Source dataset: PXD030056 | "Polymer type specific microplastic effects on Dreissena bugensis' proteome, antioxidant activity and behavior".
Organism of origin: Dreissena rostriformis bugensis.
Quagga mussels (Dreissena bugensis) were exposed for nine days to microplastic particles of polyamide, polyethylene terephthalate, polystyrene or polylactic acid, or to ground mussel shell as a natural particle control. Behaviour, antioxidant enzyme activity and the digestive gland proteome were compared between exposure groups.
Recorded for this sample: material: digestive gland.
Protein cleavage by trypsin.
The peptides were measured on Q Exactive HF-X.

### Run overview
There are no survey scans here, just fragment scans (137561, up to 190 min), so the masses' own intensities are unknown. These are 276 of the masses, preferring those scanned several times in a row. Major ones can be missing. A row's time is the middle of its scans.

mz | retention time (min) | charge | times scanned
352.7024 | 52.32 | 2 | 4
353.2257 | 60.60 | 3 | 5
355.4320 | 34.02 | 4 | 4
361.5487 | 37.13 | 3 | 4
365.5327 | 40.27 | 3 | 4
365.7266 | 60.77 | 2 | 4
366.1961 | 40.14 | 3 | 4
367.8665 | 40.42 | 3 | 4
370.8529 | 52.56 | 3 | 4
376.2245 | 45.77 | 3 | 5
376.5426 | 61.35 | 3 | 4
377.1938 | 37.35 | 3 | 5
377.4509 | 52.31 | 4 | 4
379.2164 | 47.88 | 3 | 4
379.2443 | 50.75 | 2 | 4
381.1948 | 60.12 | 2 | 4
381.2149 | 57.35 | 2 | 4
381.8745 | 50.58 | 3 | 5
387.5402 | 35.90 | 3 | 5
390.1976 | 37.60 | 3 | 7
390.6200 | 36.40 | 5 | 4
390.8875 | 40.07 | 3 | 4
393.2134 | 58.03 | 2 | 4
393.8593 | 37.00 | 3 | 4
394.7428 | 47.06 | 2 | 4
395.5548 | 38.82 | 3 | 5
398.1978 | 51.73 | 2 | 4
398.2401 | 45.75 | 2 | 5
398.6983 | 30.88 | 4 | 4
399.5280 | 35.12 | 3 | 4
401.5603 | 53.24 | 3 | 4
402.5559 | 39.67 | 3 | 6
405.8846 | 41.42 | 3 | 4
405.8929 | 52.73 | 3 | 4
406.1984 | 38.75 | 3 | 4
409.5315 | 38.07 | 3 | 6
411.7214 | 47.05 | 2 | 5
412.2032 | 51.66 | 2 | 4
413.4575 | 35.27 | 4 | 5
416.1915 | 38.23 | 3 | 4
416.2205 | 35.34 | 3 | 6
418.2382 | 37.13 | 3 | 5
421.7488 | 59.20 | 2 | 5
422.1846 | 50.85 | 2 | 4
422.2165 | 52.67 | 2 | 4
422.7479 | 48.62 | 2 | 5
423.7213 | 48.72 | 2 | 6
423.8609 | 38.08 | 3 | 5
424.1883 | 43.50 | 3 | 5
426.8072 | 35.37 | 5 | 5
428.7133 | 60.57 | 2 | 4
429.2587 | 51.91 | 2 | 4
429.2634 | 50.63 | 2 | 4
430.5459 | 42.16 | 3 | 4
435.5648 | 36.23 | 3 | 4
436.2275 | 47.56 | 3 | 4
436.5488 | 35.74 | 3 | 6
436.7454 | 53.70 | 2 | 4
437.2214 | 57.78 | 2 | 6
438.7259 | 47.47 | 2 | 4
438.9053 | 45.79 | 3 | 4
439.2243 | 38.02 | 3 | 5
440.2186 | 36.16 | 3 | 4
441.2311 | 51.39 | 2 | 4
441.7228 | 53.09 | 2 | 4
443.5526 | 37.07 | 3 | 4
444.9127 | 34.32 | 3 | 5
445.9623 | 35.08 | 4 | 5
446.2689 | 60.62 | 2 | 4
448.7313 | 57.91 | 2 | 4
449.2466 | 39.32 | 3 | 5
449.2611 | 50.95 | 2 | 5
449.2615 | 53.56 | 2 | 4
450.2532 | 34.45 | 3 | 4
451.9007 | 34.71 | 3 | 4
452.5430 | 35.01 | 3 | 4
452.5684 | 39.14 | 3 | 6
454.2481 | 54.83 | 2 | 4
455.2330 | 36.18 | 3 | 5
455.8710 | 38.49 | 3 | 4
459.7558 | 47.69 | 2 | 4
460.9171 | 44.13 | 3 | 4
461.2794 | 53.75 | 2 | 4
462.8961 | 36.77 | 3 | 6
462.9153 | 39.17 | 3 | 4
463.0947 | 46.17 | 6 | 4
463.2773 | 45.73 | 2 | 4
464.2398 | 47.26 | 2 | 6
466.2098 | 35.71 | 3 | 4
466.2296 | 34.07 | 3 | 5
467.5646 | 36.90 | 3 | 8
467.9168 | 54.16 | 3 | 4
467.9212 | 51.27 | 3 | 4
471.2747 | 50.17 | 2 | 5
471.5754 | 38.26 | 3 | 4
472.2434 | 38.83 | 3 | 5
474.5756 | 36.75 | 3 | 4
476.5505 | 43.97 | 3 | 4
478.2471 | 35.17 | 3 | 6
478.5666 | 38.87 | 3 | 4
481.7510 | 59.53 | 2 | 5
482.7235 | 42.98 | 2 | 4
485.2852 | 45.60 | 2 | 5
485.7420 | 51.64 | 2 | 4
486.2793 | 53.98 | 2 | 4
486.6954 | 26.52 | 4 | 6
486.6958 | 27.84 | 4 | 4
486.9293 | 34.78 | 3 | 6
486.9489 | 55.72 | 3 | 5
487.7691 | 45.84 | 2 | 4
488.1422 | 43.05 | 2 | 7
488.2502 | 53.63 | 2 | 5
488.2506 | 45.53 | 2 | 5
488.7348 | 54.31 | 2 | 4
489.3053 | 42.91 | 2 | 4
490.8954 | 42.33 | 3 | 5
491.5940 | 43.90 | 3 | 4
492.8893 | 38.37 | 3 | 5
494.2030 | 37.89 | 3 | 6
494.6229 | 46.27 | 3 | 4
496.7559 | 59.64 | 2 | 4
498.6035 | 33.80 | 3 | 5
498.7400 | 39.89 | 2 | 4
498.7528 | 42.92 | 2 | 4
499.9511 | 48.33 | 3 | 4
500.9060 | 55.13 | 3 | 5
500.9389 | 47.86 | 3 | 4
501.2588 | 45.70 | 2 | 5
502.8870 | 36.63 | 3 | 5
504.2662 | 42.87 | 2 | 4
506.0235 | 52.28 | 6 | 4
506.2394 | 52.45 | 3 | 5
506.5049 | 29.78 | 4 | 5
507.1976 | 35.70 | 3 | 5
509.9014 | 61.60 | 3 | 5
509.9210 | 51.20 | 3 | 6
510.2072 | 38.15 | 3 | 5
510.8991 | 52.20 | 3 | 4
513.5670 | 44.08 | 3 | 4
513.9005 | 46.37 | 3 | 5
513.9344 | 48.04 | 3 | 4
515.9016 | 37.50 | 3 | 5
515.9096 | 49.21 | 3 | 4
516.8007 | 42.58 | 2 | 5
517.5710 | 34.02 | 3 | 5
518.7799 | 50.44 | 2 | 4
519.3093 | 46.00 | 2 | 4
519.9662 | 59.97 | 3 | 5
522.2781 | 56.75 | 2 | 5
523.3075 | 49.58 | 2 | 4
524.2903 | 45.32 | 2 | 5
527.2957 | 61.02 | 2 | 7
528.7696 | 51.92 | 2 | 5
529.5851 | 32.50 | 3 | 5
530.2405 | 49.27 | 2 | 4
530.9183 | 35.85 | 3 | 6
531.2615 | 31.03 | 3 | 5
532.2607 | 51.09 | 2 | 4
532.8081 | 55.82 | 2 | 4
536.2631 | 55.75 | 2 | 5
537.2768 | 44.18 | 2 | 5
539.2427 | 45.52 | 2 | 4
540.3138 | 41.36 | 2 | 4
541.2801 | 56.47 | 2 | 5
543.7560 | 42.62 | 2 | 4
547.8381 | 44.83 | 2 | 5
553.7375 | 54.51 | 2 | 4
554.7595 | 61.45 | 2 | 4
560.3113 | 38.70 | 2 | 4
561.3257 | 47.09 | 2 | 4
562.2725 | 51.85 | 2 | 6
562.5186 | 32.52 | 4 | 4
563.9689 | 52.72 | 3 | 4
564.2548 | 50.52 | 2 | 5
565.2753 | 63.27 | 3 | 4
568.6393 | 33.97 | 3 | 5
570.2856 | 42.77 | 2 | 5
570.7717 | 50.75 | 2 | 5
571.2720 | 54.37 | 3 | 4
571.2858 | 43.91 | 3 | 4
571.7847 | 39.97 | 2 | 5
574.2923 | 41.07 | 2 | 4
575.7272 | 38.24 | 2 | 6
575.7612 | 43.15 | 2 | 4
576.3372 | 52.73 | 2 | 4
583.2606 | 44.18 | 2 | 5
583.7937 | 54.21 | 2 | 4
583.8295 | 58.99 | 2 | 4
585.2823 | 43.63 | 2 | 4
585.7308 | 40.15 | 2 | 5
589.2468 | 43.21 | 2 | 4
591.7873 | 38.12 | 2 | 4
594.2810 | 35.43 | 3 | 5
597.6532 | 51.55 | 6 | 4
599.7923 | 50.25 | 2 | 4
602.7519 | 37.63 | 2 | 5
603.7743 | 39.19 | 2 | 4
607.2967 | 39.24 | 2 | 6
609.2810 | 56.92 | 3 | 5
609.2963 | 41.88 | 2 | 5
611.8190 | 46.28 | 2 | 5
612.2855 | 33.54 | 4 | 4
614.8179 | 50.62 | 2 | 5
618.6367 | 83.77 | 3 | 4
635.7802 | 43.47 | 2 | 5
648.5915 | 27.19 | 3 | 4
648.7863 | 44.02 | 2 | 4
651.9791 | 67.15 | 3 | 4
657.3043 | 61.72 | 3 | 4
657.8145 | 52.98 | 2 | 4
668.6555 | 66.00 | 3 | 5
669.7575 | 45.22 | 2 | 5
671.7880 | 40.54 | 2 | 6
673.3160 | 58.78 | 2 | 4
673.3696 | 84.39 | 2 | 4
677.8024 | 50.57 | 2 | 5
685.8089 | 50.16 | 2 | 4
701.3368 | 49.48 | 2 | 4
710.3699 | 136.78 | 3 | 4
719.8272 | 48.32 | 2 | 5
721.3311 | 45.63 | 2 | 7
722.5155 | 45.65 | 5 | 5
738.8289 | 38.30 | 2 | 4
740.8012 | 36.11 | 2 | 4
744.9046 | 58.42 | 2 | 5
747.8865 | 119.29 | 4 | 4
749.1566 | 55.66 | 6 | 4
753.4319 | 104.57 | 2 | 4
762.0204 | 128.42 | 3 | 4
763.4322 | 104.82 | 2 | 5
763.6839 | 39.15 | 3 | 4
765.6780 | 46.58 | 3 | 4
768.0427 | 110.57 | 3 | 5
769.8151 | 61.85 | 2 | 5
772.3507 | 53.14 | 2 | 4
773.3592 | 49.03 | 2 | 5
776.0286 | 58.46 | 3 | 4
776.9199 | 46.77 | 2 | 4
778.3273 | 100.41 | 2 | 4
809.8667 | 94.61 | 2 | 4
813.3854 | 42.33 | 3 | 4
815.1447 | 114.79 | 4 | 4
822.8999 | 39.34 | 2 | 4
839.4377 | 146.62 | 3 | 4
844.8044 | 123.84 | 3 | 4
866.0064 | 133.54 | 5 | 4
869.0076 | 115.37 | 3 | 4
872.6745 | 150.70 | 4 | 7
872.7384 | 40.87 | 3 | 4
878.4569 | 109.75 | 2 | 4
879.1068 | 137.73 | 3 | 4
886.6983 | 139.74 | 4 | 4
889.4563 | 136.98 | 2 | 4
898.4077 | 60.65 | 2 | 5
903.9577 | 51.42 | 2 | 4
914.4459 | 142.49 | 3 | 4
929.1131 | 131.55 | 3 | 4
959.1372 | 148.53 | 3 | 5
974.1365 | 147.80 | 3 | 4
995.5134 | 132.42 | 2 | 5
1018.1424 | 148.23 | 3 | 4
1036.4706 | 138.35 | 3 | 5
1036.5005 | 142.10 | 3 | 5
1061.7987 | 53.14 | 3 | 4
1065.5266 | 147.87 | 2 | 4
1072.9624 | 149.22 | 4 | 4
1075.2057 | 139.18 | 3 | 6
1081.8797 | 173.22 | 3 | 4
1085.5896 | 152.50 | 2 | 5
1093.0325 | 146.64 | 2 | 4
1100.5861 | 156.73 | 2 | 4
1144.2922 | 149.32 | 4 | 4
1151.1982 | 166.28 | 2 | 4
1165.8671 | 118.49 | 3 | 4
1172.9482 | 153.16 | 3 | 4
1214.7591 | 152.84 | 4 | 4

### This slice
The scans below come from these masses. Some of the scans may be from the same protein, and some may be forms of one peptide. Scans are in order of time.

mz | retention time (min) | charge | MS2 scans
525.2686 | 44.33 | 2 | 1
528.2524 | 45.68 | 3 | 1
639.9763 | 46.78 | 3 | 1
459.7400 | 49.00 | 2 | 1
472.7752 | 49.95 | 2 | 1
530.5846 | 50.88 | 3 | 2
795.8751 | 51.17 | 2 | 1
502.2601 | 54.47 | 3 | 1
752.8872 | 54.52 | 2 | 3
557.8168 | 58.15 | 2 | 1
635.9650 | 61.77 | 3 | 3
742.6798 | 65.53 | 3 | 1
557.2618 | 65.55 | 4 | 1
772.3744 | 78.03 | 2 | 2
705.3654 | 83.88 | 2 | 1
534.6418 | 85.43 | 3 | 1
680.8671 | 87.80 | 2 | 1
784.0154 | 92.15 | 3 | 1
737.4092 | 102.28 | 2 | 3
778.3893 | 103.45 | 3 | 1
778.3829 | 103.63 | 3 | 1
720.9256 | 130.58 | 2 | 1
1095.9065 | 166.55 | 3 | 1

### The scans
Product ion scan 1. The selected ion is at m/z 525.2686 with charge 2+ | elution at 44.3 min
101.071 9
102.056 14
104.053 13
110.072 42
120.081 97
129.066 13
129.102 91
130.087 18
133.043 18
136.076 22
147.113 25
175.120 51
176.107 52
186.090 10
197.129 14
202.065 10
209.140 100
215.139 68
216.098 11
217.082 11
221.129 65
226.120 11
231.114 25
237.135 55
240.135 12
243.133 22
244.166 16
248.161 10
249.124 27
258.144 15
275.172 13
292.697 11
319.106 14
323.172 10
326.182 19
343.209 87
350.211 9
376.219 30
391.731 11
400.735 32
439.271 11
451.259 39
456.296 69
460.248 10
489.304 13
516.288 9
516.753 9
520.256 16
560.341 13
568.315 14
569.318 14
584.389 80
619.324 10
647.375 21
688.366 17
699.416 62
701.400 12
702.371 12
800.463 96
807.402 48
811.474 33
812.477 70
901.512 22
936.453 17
Call: LEC(+57.02)SALTQK 99%
Identified fragments: y1 (147.113), y2 (275.172), y3 (376.219), y4 (489.304), y5 (560.341), y6 (647.375), y7 (807.402), y8 (936.453), b2 (243.133), y1-H2O (129.102), y1-NH3 (130.087), y2-NH3 (258.144), a2 (215.139), prec-NH3++ (516.753), imm. Q (101.071), imm. E (102.056), imm. C(cam) (133.043)

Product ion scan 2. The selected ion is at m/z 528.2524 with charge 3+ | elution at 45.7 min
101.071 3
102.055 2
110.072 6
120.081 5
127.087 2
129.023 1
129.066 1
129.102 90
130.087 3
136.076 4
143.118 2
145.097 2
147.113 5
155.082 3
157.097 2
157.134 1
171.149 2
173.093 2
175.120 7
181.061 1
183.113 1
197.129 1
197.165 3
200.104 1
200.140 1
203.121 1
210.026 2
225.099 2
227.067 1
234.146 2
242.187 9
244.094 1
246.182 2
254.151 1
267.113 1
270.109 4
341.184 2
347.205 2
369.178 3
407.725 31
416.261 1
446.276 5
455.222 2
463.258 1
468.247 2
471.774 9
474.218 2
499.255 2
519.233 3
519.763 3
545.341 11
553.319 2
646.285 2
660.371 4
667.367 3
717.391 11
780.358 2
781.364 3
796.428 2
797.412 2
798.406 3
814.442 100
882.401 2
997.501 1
Call: QDQDVAQMNHQLR 90%
Identified fragments: y1 (175.120), y3 (416.261), y4 (553.319), y5 (667.367), y6 (798.406), y8 (997.501), y8++ (499.255), b2 (244.094), y7-NH3++ (455.222), b2-NH3 (227.067), a1 (101.071), imm. H (110.072)

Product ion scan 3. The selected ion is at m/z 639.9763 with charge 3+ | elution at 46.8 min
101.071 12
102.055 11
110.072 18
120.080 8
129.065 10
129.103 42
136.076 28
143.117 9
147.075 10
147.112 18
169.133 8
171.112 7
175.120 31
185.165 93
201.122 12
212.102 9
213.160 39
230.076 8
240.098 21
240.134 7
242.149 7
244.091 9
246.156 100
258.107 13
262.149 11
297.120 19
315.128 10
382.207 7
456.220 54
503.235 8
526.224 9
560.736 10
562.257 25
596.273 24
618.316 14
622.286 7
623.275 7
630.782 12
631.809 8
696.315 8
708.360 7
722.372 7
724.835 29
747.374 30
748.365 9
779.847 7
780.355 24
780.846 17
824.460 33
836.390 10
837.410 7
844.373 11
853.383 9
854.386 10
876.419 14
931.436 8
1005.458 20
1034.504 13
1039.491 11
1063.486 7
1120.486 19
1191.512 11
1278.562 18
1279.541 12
Call: LVEQGLSADEEGKSNDAR 99%
Identified fragments: y1 (175.120), y2 (246.156), y5 (562.257), y7 (747.374), y8 (876.419), y9 (1005.458), y9++ (503.235), y10 (1120.486), y11 (1191.512), y11++ (596.273), y12 (1278.562), y13++ (696.315), y14++ (724.835), y16++ (853.383), b2 (213.160), y12-H2O++ (630.782), y15-H2O++ (779.847), y15-NH3++ (780.355), y16-H2O++ (844.373), a2 (185.165), int GL-CO (143.117), int GL (171.112), int LS (201.122), int ND (230.076), int EQ-H2O (240.098), int EQ (258.107), int EQG-H2O (297.120), int EQG (315.128), imm. Q (101.071), imm. E (102.055)

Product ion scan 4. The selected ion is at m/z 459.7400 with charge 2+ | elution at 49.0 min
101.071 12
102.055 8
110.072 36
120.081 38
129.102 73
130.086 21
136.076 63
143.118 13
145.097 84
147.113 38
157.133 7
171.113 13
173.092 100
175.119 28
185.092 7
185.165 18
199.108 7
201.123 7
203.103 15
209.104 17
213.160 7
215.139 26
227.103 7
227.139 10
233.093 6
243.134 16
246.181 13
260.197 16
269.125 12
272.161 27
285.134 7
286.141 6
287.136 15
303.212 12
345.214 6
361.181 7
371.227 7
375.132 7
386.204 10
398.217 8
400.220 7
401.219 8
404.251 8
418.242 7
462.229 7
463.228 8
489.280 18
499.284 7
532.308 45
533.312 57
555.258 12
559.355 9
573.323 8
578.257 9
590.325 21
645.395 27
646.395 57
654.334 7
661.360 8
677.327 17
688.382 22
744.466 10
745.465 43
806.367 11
Call: unassigned
Part of the spectrum fits: TAVLGASAVK/2 at m/z 458.78, with y1 (147.113), b2 (173.092), y2 (246.181), b3 (272.161), y4 (404.251), y6 (532.308), y7 (645.395), y8 (744.466)

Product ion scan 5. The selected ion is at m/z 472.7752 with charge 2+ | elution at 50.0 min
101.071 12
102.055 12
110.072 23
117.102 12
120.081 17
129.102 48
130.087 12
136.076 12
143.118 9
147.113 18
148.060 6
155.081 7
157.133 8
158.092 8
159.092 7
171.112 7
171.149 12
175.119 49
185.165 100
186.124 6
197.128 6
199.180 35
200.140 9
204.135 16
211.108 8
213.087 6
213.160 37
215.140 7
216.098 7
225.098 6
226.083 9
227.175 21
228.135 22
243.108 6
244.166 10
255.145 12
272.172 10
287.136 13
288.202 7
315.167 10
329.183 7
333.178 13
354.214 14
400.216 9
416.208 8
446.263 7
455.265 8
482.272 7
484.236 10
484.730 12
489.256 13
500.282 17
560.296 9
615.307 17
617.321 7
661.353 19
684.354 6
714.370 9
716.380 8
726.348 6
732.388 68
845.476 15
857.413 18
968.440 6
Call: VLATNLEGK 99%
Identified fragments: y1 (147.113), y2 (204.135), y3 (333.178), y4 (446.263), y6 (661.353), y7 (732.388), y8 (845.476), b2 (213.160), y1-H2O (129.102), y1-NH3 (130.087), y2-H2O (186.124), y3-H2O (315.167), a2 (185.165), int ATN (287.136), int TNL (329.183), imm. E (102.055)

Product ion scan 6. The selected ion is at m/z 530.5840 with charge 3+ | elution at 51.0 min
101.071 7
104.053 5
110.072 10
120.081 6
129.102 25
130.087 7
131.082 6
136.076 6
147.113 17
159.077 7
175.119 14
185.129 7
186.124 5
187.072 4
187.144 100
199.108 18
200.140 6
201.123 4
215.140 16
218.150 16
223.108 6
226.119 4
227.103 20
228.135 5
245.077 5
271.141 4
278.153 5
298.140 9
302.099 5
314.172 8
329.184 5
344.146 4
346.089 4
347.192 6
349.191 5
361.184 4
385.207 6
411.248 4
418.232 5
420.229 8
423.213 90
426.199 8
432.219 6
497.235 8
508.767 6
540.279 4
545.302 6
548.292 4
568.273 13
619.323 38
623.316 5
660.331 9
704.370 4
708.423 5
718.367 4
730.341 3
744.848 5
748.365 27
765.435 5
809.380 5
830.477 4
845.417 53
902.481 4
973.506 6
Call: TGDDDLANKDLAGER 90%
Identified fragments: y1 (175.119), y3 (361.184), y4 (432.219), y5 (545.302), y6 (660.331), y8 (902.481), y9 (973.506), y14++ (744.848), b2 (159.077), a2 (131.082)

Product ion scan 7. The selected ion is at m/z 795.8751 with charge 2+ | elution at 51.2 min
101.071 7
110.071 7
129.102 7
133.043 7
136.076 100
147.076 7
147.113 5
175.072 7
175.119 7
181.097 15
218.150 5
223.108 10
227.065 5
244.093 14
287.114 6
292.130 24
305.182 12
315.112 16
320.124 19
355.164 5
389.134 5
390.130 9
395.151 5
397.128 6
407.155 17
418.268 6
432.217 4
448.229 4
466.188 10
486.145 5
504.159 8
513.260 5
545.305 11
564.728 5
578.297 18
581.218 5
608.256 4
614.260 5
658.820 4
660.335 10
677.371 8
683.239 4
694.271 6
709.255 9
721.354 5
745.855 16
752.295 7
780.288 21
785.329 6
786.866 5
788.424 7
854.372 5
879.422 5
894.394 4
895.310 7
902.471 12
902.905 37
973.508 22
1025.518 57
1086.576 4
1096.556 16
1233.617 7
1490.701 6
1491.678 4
Call: TGDDDLANKDLAGER picked at isotope +1 90%
Identified fragments: y1 (175.119), y4 (432.217), y5 (545.305), y6 (660.335), y7 (788.424), y8 (902.471), y9 (973.508), y10 (1086.576), y12++ (658.820), b4 (389.134), b5 (504.159), b5-H2O (486.145), prec-NH3++ (786.866)

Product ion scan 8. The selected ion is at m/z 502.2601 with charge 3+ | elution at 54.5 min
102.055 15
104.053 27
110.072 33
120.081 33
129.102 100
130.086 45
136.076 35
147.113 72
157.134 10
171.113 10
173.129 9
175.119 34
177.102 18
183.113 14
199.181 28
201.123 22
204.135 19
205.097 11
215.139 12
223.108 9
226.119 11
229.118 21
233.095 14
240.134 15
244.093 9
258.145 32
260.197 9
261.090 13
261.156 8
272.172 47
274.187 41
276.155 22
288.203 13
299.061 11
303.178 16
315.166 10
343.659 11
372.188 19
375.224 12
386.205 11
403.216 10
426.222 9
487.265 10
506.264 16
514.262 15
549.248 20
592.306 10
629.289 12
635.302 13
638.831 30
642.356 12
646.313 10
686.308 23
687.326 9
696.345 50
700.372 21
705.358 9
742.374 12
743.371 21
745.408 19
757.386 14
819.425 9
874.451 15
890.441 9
Call: LDLREDKEMVEK 99%
Identified fragments: y1 (147.113), y2 (276.155), y3 (375.224), y4 (506.264), y5 (635.302), y10++ (638.831), y10+++ (426.222), y11++ (696.345), b2 (229.118), b6 (742.374), y1-H2O (129.102), y1-NH3 (130.086), y2-H2O (258.145), a2 (201.123), int DLRE (514.262), imm. E (102.055), imm. M (104.053)

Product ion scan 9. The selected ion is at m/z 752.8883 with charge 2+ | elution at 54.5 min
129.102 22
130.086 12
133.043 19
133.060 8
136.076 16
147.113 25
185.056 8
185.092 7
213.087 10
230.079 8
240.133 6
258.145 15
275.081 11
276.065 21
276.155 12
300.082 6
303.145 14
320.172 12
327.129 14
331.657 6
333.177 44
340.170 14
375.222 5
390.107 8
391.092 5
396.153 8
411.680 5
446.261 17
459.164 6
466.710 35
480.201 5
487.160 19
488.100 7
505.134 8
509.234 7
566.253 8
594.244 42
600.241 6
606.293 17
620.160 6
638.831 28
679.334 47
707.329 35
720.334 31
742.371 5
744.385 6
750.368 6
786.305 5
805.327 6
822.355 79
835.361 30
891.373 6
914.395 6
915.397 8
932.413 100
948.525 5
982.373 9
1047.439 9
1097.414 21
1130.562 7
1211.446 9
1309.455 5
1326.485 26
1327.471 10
Same neutral mass as scan 8, in a different charge state and at about the same time. The peaks in common include that scan's b6, y1, y2, y3 and y10++.
Call: LDLREDKEMVEK 90%
Identified fragments: y1 (147.113), y2 (276.155), y3 (375.222), y10++ (638.831), b6 (742.371), y1-H2O (129.102), y1-NH3 (130.086), y2-H2O (258.145)

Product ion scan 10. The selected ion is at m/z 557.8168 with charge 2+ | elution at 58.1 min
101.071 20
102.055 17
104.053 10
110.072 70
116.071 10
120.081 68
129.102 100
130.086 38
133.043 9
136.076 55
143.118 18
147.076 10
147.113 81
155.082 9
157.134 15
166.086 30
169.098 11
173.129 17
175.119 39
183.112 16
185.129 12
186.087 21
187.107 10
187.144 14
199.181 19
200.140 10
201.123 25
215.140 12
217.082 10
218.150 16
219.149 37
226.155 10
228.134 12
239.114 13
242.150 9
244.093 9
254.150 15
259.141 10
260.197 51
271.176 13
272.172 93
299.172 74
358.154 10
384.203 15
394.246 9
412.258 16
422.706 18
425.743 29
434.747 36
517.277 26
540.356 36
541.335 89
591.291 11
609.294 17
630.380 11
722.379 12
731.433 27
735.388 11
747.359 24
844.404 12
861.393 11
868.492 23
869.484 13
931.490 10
Call: FVHTLQELK 98%
Identified fragments: y1 (147.113), y2 (260.197), y5 (630.380), y6 (731.433), y7 (868.492), y7++ (434.747), b3 (384.203), y1-H2O (129.102), y1-NH3 (130.086), y7-H2O++ (425.743), a2 (219.149), imm. Q (101.071), imm. E (102.055), imm. H (110.072), imm. F (120.081)

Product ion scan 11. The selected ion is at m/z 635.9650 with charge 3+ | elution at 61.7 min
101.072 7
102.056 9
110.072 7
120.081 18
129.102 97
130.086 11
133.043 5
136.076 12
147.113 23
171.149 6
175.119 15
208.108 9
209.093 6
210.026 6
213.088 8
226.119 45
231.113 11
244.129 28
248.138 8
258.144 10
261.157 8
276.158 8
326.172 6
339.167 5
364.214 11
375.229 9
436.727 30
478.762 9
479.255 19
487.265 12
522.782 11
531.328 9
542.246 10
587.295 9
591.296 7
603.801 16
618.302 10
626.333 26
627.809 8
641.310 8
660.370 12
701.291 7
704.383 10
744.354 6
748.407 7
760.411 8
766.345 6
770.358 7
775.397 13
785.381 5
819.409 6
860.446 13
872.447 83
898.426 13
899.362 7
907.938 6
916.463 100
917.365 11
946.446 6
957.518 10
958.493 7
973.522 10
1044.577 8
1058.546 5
Call: QFVDNDESVPDEERVK 90%
Identified fragments: y1 (147.113), y4 (531.328), y5 (660.370), y6 (775.397), y7 (872.447), y7++ (436.727), y9 (1058.546), y13++ (766.345), y1-H2O (129.102), y1-NH3 (130.086), b6-H2O (701.291), b8-H2O (917.365), a1 (101.072), a2 (248.138), imm. E (102.056), imm. F (120.081)

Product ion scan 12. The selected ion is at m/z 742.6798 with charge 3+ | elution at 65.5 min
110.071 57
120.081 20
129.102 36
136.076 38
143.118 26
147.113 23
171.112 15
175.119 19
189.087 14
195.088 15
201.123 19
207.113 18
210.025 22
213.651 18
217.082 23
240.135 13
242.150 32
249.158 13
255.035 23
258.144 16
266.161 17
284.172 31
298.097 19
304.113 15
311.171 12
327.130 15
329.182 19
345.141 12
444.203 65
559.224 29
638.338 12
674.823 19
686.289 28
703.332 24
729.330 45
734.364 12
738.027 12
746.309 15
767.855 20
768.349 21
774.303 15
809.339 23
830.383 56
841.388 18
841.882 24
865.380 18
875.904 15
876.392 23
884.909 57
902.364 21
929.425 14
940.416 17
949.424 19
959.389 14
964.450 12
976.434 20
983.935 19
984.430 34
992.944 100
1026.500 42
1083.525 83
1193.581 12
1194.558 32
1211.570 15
Call: AGISESFEGHQGPVTGIDC(+57.02)HK 99%
Identified fragments: y1 (147.113), y2 (284.172), y3 (444.203), y4 (559.224), y6 (729.330), y7 (830.383), y9 (1026.500), y10 (1083.525), y11 (1211.570), y12++ (674.823), y13++ (703.332), y14++ (767.855), y15++ (841.388), y16++ (884.909), y17++ (949.424), y18++ (992.944), b3 (242.150), b4 (329.182), y1-H2O (129.102), y2-H2O (266.161), y11-H2O (1193.581), y11-NH3 (1194.558), y16-H2O++ (875.904), y16-NH3++ (876.392), y17-H2O++ (940.416), y18-H2O++ (983.935), y18-NH3++ (984.430), b4-H2O (311.171), int GI-CO (143.118), int GI (171.112), int SE-CO (189.087), int GH (195.088), int IS (201.123), int SE (217.082), int GIS-H2O (240.135), int GIS (258.144), int C(+57.02)H (298.097), int SES (304.113), imm. H (110.071), imm. F (120.081)

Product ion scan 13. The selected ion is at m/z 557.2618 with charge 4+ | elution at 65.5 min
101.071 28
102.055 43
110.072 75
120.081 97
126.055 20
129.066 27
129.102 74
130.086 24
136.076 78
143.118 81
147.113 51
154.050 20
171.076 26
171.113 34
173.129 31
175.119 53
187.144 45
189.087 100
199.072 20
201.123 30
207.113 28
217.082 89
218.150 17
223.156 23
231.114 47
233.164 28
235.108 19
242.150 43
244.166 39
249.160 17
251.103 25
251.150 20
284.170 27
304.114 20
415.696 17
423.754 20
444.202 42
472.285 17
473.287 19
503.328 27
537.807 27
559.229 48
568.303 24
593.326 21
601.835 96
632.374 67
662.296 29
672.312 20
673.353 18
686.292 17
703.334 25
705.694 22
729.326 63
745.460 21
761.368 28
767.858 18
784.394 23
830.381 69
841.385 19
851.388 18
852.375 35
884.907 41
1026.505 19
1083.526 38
The same neutral mass as scan 12, at another charge and at about the same time. Recurring here: that scan's y6, y7, y9, y10, y13++, y14++, y15++ and y16++.
Call: AGISESFEGHQGPVTGIDC(+57.02)HK 99%
Identified fragments: y1 (147.113), y2 (284.170), y3 (444.202), y4 (559.229), y5 (672.312), y6 (729.326), y7 (830.381), y7++ (415.696), y9 (1026.505), y10 (1083.526), y13++ (703.334), y14++ (767.858), y15++ (841.385), y16++ (884.907), y18+++ (662.296), b2 (129.066), b3 (242.150), y1-H2O (129.102), y1-NH3 (130.086), a2 (101.071), int SES (304.114), imm. E (102.055), imm. H (110.072), imm. F (120.081)

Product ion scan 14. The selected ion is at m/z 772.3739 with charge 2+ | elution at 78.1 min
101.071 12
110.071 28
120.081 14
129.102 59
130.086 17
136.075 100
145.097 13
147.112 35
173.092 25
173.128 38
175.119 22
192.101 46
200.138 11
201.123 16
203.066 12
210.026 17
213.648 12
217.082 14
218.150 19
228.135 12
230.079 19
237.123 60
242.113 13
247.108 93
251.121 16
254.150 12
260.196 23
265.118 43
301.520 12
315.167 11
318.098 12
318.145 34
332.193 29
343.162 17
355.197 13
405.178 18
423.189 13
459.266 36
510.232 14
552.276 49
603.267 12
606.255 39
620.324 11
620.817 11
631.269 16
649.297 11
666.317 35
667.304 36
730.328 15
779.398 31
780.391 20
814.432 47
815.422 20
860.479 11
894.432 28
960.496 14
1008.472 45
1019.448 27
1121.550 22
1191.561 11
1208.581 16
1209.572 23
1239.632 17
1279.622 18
Call: YTASLNDLNGYNAK 99%
Identified fragments: y1 (147.112), y2 (218.150), y3 (332.193), y5 (552.276), y6 (666.317), y7 (779.398), y8 (894.432), y9 (1008.472), y10 (1121.550), y11 (1208.581), y12 (1279.622), b2 (265.118), b4 (423.189), y1-H2O (129.102), y1-NH3 (130.086), y2-H2O (200.138), y2-NH3 (201.123), y3-NH3 (315.167), y6-NH3 (649.297), y11-NH3 (1191.561), b2-H2O (247.108), b3-H2O (318.145), b4-H2O (405.178), a2 (237.123), int TA-CO (145.097), int TA (173.092), int LN (228.135), int LND (343.162), imm. Y (136.075)

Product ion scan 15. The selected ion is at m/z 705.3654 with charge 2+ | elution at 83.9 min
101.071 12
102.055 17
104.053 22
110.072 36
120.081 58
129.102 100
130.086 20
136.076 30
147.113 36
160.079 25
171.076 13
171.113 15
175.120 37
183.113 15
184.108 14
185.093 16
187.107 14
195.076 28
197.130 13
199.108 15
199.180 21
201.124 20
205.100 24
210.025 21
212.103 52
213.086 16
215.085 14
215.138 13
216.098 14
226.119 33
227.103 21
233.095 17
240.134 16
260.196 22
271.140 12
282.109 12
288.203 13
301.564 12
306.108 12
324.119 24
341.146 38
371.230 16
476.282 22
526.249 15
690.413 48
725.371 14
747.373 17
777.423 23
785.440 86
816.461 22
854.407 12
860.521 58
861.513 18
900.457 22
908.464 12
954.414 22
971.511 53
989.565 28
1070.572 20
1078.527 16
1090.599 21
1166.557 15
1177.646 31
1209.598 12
Call: MTSTEGITITSIR 99%
Identified fragments: y1 (175.120), y2 (288.203), y4 (476.282), y6 (690.413), y8 (860.521), y9 (989.565), y10 (1090.599), y11 (1177.646), b2 (233.095), b2-H2O (215.085), a2 (205.100), imm. E (102.055), imm. M (104.053)

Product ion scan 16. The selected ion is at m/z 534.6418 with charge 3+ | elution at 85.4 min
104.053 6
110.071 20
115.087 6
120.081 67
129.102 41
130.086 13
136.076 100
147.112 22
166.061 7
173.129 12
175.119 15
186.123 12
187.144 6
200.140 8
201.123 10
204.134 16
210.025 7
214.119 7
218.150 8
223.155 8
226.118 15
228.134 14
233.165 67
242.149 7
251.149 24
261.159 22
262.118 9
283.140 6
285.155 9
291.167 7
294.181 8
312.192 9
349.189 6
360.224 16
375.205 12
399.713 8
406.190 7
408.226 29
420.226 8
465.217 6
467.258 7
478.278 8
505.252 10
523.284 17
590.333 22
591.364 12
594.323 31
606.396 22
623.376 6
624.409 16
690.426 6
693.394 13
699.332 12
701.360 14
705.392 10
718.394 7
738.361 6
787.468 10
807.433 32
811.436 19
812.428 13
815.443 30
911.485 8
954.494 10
Call: KLAPLTYPQGLAMAK 99%
Identified fragments: y1 (147.112), y2 (218.150), y3 (349.189), y4 (420.226), y6 (590.333), y7 (718.394), y8 (815.443), y8++ (408.226), b6 (624.409), b7 (787.468), y1-H2O (129.102), y1-NH3 (130.086), y2-H2O (200.140), y2-NH3 (201.123), y7-NH3 (701.360), y8-NH3++ (399.713), b6-H2O (606.396), int GLA (242.149), int PQG (283.140), int PLT-H2O (294.181), int PLT (312.192), int PQGLA (467.258), imm. M (104.053), imm. Y (136.076)

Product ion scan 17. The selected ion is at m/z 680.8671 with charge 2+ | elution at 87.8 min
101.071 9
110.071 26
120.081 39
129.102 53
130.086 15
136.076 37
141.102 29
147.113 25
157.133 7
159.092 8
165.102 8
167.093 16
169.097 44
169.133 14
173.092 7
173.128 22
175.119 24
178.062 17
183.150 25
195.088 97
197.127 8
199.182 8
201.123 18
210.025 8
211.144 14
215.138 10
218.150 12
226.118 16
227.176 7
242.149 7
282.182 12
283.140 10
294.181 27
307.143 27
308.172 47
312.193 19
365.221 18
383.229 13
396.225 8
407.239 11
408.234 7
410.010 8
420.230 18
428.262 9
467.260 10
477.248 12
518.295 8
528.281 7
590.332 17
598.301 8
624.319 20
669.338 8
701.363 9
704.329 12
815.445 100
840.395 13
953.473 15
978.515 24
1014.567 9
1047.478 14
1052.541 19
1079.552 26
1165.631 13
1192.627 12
Compared with scan 16, this peptide measures about 241.18 Da lighter. The peaks in common include that scan's y1, y2, y4, y6 and y8. Shifted by that mass: that scan's b6 to 383.229 (b4 here).
Call: APLTYPQGLAMAK 99%
Identified fragments: y1 (147.113), y2 (218.150), y4 (420.230), y6 (590.332), y8 (815.445), y9 (978.515), y10 (1079.552), y11 (1192.627), b2 (169.097), b3 (282.182), b4 (383.229), y1-H2O (129.102), y1-NH3 (130.086), y2-NH3 (201.123), y7-NH3 (701.363), b4-H2O (365.221), b5-H2O (528.281), a2 (141.102), int GLA (242.149), int PQG (283.140), int PLT-H2O (294.181), int PLT (312.193), int PQGL (396.225), int PQGLA (467.260), int PQGLAM (598.301), imm. Q (101.071), imm. Y (136.076)

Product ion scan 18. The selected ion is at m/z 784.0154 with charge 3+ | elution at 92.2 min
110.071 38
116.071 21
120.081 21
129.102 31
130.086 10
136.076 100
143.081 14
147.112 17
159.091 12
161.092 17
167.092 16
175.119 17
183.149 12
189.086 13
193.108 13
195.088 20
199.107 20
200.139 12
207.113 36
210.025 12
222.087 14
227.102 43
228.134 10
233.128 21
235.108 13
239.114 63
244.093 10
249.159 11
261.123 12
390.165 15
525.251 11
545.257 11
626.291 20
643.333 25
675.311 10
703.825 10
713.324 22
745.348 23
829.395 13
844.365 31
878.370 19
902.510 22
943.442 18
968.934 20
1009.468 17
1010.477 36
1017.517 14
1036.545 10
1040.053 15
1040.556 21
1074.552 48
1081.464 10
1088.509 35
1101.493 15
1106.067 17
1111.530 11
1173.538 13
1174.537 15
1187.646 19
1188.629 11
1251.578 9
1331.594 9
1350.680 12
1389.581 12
Call: STPEYVFHC(+57.02)QSAVMSSC(+71.04)FAK 40% or another sequence or form 60%
Identified fragments: y1 (147.112), y5 (626.291), y6 (713.324), y7 (844.365), y8 (943.442), y10 (1101.493), y12 (1389.581), y18++ (1081.464), b2 (189.086), y1-H2O (129.102), y1-NH3 (130.086), y2-H2O (200.139), y15-NH3++ (878.370), a2 (161.092), int PEY (390.165), imm. H (110.071), imm. F (120.081), imm. Y (136.076)

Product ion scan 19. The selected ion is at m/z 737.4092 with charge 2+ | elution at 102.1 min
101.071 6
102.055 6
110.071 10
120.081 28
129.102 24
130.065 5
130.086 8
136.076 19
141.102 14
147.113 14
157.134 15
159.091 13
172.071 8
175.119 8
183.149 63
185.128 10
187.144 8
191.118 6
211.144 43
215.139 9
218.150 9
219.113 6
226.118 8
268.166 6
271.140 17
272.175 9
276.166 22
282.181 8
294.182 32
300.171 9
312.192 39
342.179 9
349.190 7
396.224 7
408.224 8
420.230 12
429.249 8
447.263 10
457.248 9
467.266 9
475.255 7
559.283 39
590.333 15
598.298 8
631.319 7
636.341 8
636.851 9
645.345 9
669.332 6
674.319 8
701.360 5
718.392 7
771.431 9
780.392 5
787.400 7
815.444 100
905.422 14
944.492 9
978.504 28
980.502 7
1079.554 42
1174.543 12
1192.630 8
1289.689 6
Relative to scan 17, this peptide measures about 113.08 Da heavier. Recurring here: scan 17's y1, y2, y4, y6, y8, y9, y10 and y11. Shifted by that mass: scan 17's b2 to 282.181 (b3 here).
Call: LAPLTYPQGLAMAK 99%
Identified fragments: y1 (147.113), y2 (218.150), y3 (349.190), y4 (420.230), y6 (590.333), y7 (718.392), y8 (815.444), y8++ (408.224), y9 (978.504), y10 (1079.554), y11 (1192.630), y12 (1289.689), y12++ (645.345), b2 (185.128), b3 (282.181), y1-H2O (129.102), y1-NH3 (130.086), y7-NH3 (701.360), y12-H2O++ (636.341), a2 (157.134), int PLT-H2O (294.182), int PLT (312.192), int PQGL (396.224), int PLTY (475.255), int PQGLAM (598.298), imm. Q (101.071), imm. Y (136.076)

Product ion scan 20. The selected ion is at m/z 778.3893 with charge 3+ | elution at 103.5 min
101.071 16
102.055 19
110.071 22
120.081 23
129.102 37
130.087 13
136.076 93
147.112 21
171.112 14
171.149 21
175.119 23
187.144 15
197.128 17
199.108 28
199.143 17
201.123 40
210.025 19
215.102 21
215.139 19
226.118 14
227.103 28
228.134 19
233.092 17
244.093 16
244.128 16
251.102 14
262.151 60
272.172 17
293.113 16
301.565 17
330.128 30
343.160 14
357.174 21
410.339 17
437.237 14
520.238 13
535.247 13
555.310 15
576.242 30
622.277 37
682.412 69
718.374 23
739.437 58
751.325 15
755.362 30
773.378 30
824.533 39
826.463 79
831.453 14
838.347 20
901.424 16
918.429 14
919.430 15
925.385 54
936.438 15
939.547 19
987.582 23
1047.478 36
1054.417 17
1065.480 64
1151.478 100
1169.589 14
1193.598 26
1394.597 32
Call: ESATRLDYEVDDLSGPPLEVK 90%
Identified fragments: y1 (147.112), y6 (682.412), y7 (739.437), y8 (826.463), y9 (939.547), y11 (1169.589), b7 (773.378), b8 (936.438), b9 (1065.480), b12 (1394.597), y1-H2O (129.102), y1-NH3 (130.087), b7-H2O (755.362), b8-H2O (918.429), b9-H2O (1047.478), a1 (102.055), int VDD (330.128), int PPLE (437.237), imm. Y (136.076), b8-H2O iso1 (919.430)

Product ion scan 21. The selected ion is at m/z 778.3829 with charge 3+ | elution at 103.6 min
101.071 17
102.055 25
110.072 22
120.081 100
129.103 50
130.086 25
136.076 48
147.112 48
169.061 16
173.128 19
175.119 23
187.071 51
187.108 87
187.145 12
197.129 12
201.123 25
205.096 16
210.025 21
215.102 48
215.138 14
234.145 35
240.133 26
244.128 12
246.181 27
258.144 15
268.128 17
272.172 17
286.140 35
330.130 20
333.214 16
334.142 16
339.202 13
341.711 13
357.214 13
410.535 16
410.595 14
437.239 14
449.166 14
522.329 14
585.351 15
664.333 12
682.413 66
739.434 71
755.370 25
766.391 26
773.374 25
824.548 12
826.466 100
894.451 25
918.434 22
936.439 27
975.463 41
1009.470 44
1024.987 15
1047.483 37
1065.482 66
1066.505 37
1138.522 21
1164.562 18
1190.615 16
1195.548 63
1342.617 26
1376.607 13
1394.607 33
The same precursor as scan 20 and at about the same time. Recurring here: that scan's b7, b8, b9, b12, y1, y6, y7 and y8.
Call: ESATRLDYEVDDLSGPPLEVK 90%
Identified fragments: y1 (147.112), y2 (246.181), y6 (682.413), y6++ (341.711), y7 (739.434), y8 (826.466), b7 (773.374), b8 (936.439), b9 (1065.482), b10 (1164.562), b12 (1394.607), y1-H2O (129.103), y1-NH3 (130.086), y3-H2O (357.214), b7-H2O (755.370), b8-H2O (918.434), b9-H2O (1047.483), b12-H2O (1376.607), a1 (102.055), int LSG-H2O (240.133), int LSG (258.144), int VDD (330.130), int PPLE (437.239), imm. Y (136.076)

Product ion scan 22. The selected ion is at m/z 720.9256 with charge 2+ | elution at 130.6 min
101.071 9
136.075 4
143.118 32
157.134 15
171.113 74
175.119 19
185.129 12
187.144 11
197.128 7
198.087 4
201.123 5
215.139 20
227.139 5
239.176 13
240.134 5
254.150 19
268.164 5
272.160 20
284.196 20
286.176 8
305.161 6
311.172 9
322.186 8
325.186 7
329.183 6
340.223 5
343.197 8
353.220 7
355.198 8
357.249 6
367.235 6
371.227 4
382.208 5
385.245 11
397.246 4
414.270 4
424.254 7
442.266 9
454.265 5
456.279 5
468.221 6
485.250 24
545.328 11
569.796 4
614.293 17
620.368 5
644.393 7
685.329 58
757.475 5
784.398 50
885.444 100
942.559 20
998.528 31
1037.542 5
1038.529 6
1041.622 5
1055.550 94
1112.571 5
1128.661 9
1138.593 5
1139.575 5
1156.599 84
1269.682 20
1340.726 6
Call: unknown
Part of the spectrum fits: VALTGLTVAEYFR/2 at m/z 720.40, with b2 (171.113), y1 (175.119), b3 (284.196), y2 (322.186), b4 (385.245), b5 (442.266), y3 (485.250), y4 (614.293), y5 (685.329), y6 (784.398), y7 (885.444), y8 (998.528), y9 (1055.550), y10 (1156.599), y11 (1269.682), y12 (1340.726)

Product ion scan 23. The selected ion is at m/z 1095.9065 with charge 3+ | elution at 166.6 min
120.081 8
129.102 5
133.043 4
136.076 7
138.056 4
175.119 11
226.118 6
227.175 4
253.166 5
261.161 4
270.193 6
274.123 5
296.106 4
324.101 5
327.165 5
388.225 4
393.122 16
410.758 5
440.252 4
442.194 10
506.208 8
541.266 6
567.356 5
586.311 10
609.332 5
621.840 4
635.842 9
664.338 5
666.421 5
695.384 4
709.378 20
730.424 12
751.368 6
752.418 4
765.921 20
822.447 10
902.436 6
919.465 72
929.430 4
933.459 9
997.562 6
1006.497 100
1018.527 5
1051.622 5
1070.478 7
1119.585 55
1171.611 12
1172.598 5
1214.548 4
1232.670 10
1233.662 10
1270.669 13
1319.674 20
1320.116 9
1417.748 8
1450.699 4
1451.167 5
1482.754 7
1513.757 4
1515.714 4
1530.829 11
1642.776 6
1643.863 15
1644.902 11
Call: LRPLSYPQTDVFLIC(+57.02)YSLISPASFENVR 99%
Identified fragments: y1 (175.119), y3 (388.225), y5 (664.338), y6 (751.368), y8 (919.465), y9 (1006.497), y10 (1119.585), y11 (1232.670), y12 (1319.674), y13 (1482.754), y14 (1642.776), b2 (270.193), b5 (567.356), b6 (730.424), b10 (1171.611), b10++ (586.311), b11 (1270.669), b11++ (635.842), b12 (1417.748), b12++ (709.378), b13 (1530.829), b13++ (765.921), b14++ (822.447), y8-NH3 (902.436), b2-NH3 (253.166), b17-H2O++ (1018.527), int PQ (226.118), int LI (227.175), int FL (261.161), int IC(+57.02) (274.123), int C(+57.02)Y-CO (296.106), int C(+57.02)Y (324.101), int PQT (327.165), int PQTD (442.194), imm. F (120.081), imm. C(cam) (133.043), imm. Y (136.076), y11 iso1 (1233.662)

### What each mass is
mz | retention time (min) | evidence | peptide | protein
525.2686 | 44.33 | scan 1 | LEC(+57.02)SALTQK | Ras-related C3 botulinum toxin substrate 1 (A0A9D4MBW9)
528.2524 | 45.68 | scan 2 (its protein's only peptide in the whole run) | QDQDVAQMNHQLR | Protein C10 (A0A9D4EJU5) (rests on one peptide)
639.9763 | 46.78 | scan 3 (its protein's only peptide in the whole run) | LVEQGLSADEEGKSNDAR | MIT domain-containing protein (A0A9D4HD11) (rests on one peptide)
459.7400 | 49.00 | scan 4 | unknown | -
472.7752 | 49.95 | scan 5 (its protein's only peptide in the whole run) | VLATNLEGK | Uncharacterized protein (A0A9D4K367) (rests on one peptide)
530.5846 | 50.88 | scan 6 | TGDDDLANKDLAGER | Cytoplasmic dynein 1 intermediate chain 2 (A0A9D4RI41)
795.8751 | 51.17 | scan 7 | TGDDDLANKDLAGER picked at isotope +1 | Cytoplasmic dynein 1 intermediate chain 2 (A0A9D4RI41)
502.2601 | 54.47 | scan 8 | LDLREDKEMVEK | Ras-related C3 botulinum toxin substrate 1 (A0A9D4MBW9)
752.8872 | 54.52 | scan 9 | LDLREDKEMVEK | Ras-related C3 botulinum toxin substrate 1 (A0A9D4MBW9)
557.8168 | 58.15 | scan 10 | FVHTLQELK | Cytoplasmic dynein 1 intermediate chain 2 (A0A9D4RI41)
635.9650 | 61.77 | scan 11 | QFVDNDESVPDEERVK | Replication protein A C-terminal domain-containing protein (A0A9D4HKS6)
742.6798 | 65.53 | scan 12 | AGISESFEGHQGPVTGIDC(+57.02)HK | Cytoplasmic dynein 1 intermediate chain 2 (A0A9D4RI41)
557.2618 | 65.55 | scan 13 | AGISESFEGHQGPVTGIDC(+57.02)HK | Cytoplasmic dynein 1 intermediate chain 2 (A0A9D4RI41)
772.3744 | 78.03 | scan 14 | YTASLNDLNGYNAK | Protein kinase C and casein kinase substrate in neurons protein 1 (A0A9D4MJ40)
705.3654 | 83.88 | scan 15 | MTSTEGITITSIR | Protein kinase C and casein kinase substrate in neurons protein 1 (A0A9D4MJ40)
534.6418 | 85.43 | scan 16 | KLAPLTYPQGLAMAK | Ras-related C3 botulinum toxin substrate 1 (A0A9D4MBW9)
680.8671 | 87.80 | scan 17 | APLTYPQGLAMAK | Ras-related C3 botulinum toxin substrate 1 (A0A9D4MBW9)
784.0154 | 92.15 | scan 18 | STPEYVFHC(+57.02)QSAVMSSC(+71.04)FAK (only a guess) | Cytoplasmic dynein 1 intermediate chain 2 (A0A9D4RI41), if the peptide is right
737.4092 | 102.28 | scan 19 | LAPLTYPQGLAMAK | Ras-related C3 botulinum toxin substrate 1 (A0A9D4MBW9)
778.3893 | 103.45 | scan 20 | ESATRLDYEVDDLSGPPLEVK | Replication protein A C-terminal domain-containing protein (A0A9D4HKS6)
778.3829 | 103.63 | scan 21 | ESATRLDYEVDDLSGPPLEVK | Replication protein A C-terminal domain-containing protein (A0A9D4HKS6)
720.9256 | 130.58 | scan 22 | unknown | -
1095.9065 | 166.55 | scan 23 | LRPLSYPQTDVFLIC(+57.02)YSLISPASFENVR | Ras-related C3 botulinum toxin substrate 1 (A0A9D4MBW9)

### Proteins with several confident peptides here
- Scans 1, 8, 9, 16, 17, 19 and 23: 6 peptides of Ras-related C3 botulinum toxin substrate 1 (DPMN_035436, A0A9D4MBW9, Dreissena polymorpha). These scans cover residues 67-94, 117-128, 133-147 and 155-163 of its 191 residues.
- Scans 6, 7, 10, 12 and 13: 3 peptides of Cytoplasmic dynein 1 intermediate chain 2 (DPMN_031507, A0A9D4RI41, Dreissena polymorpha). These scans cover residues 97-111, 313-333 and 461-469 of its 489 residues. Scan 18 may belong here too.
- Scans 11, 20 and 21: 2 peptides of Replication protein A C-terminal domain-containing protein (DPMN_064108, A0A9D4HKS6, Dreissena polymorpha). These scans cover residues 77-113 of its 264 residues.
- Scans 14 and 15: 2 peptides of Protein kinase C and casein kinase substrate in neurons protein 1 (DPMN_000931, A0A9D4MJ40, Dreissena polymorpha). These scans cover residues 231-244 and 341-353 of its 505 residues.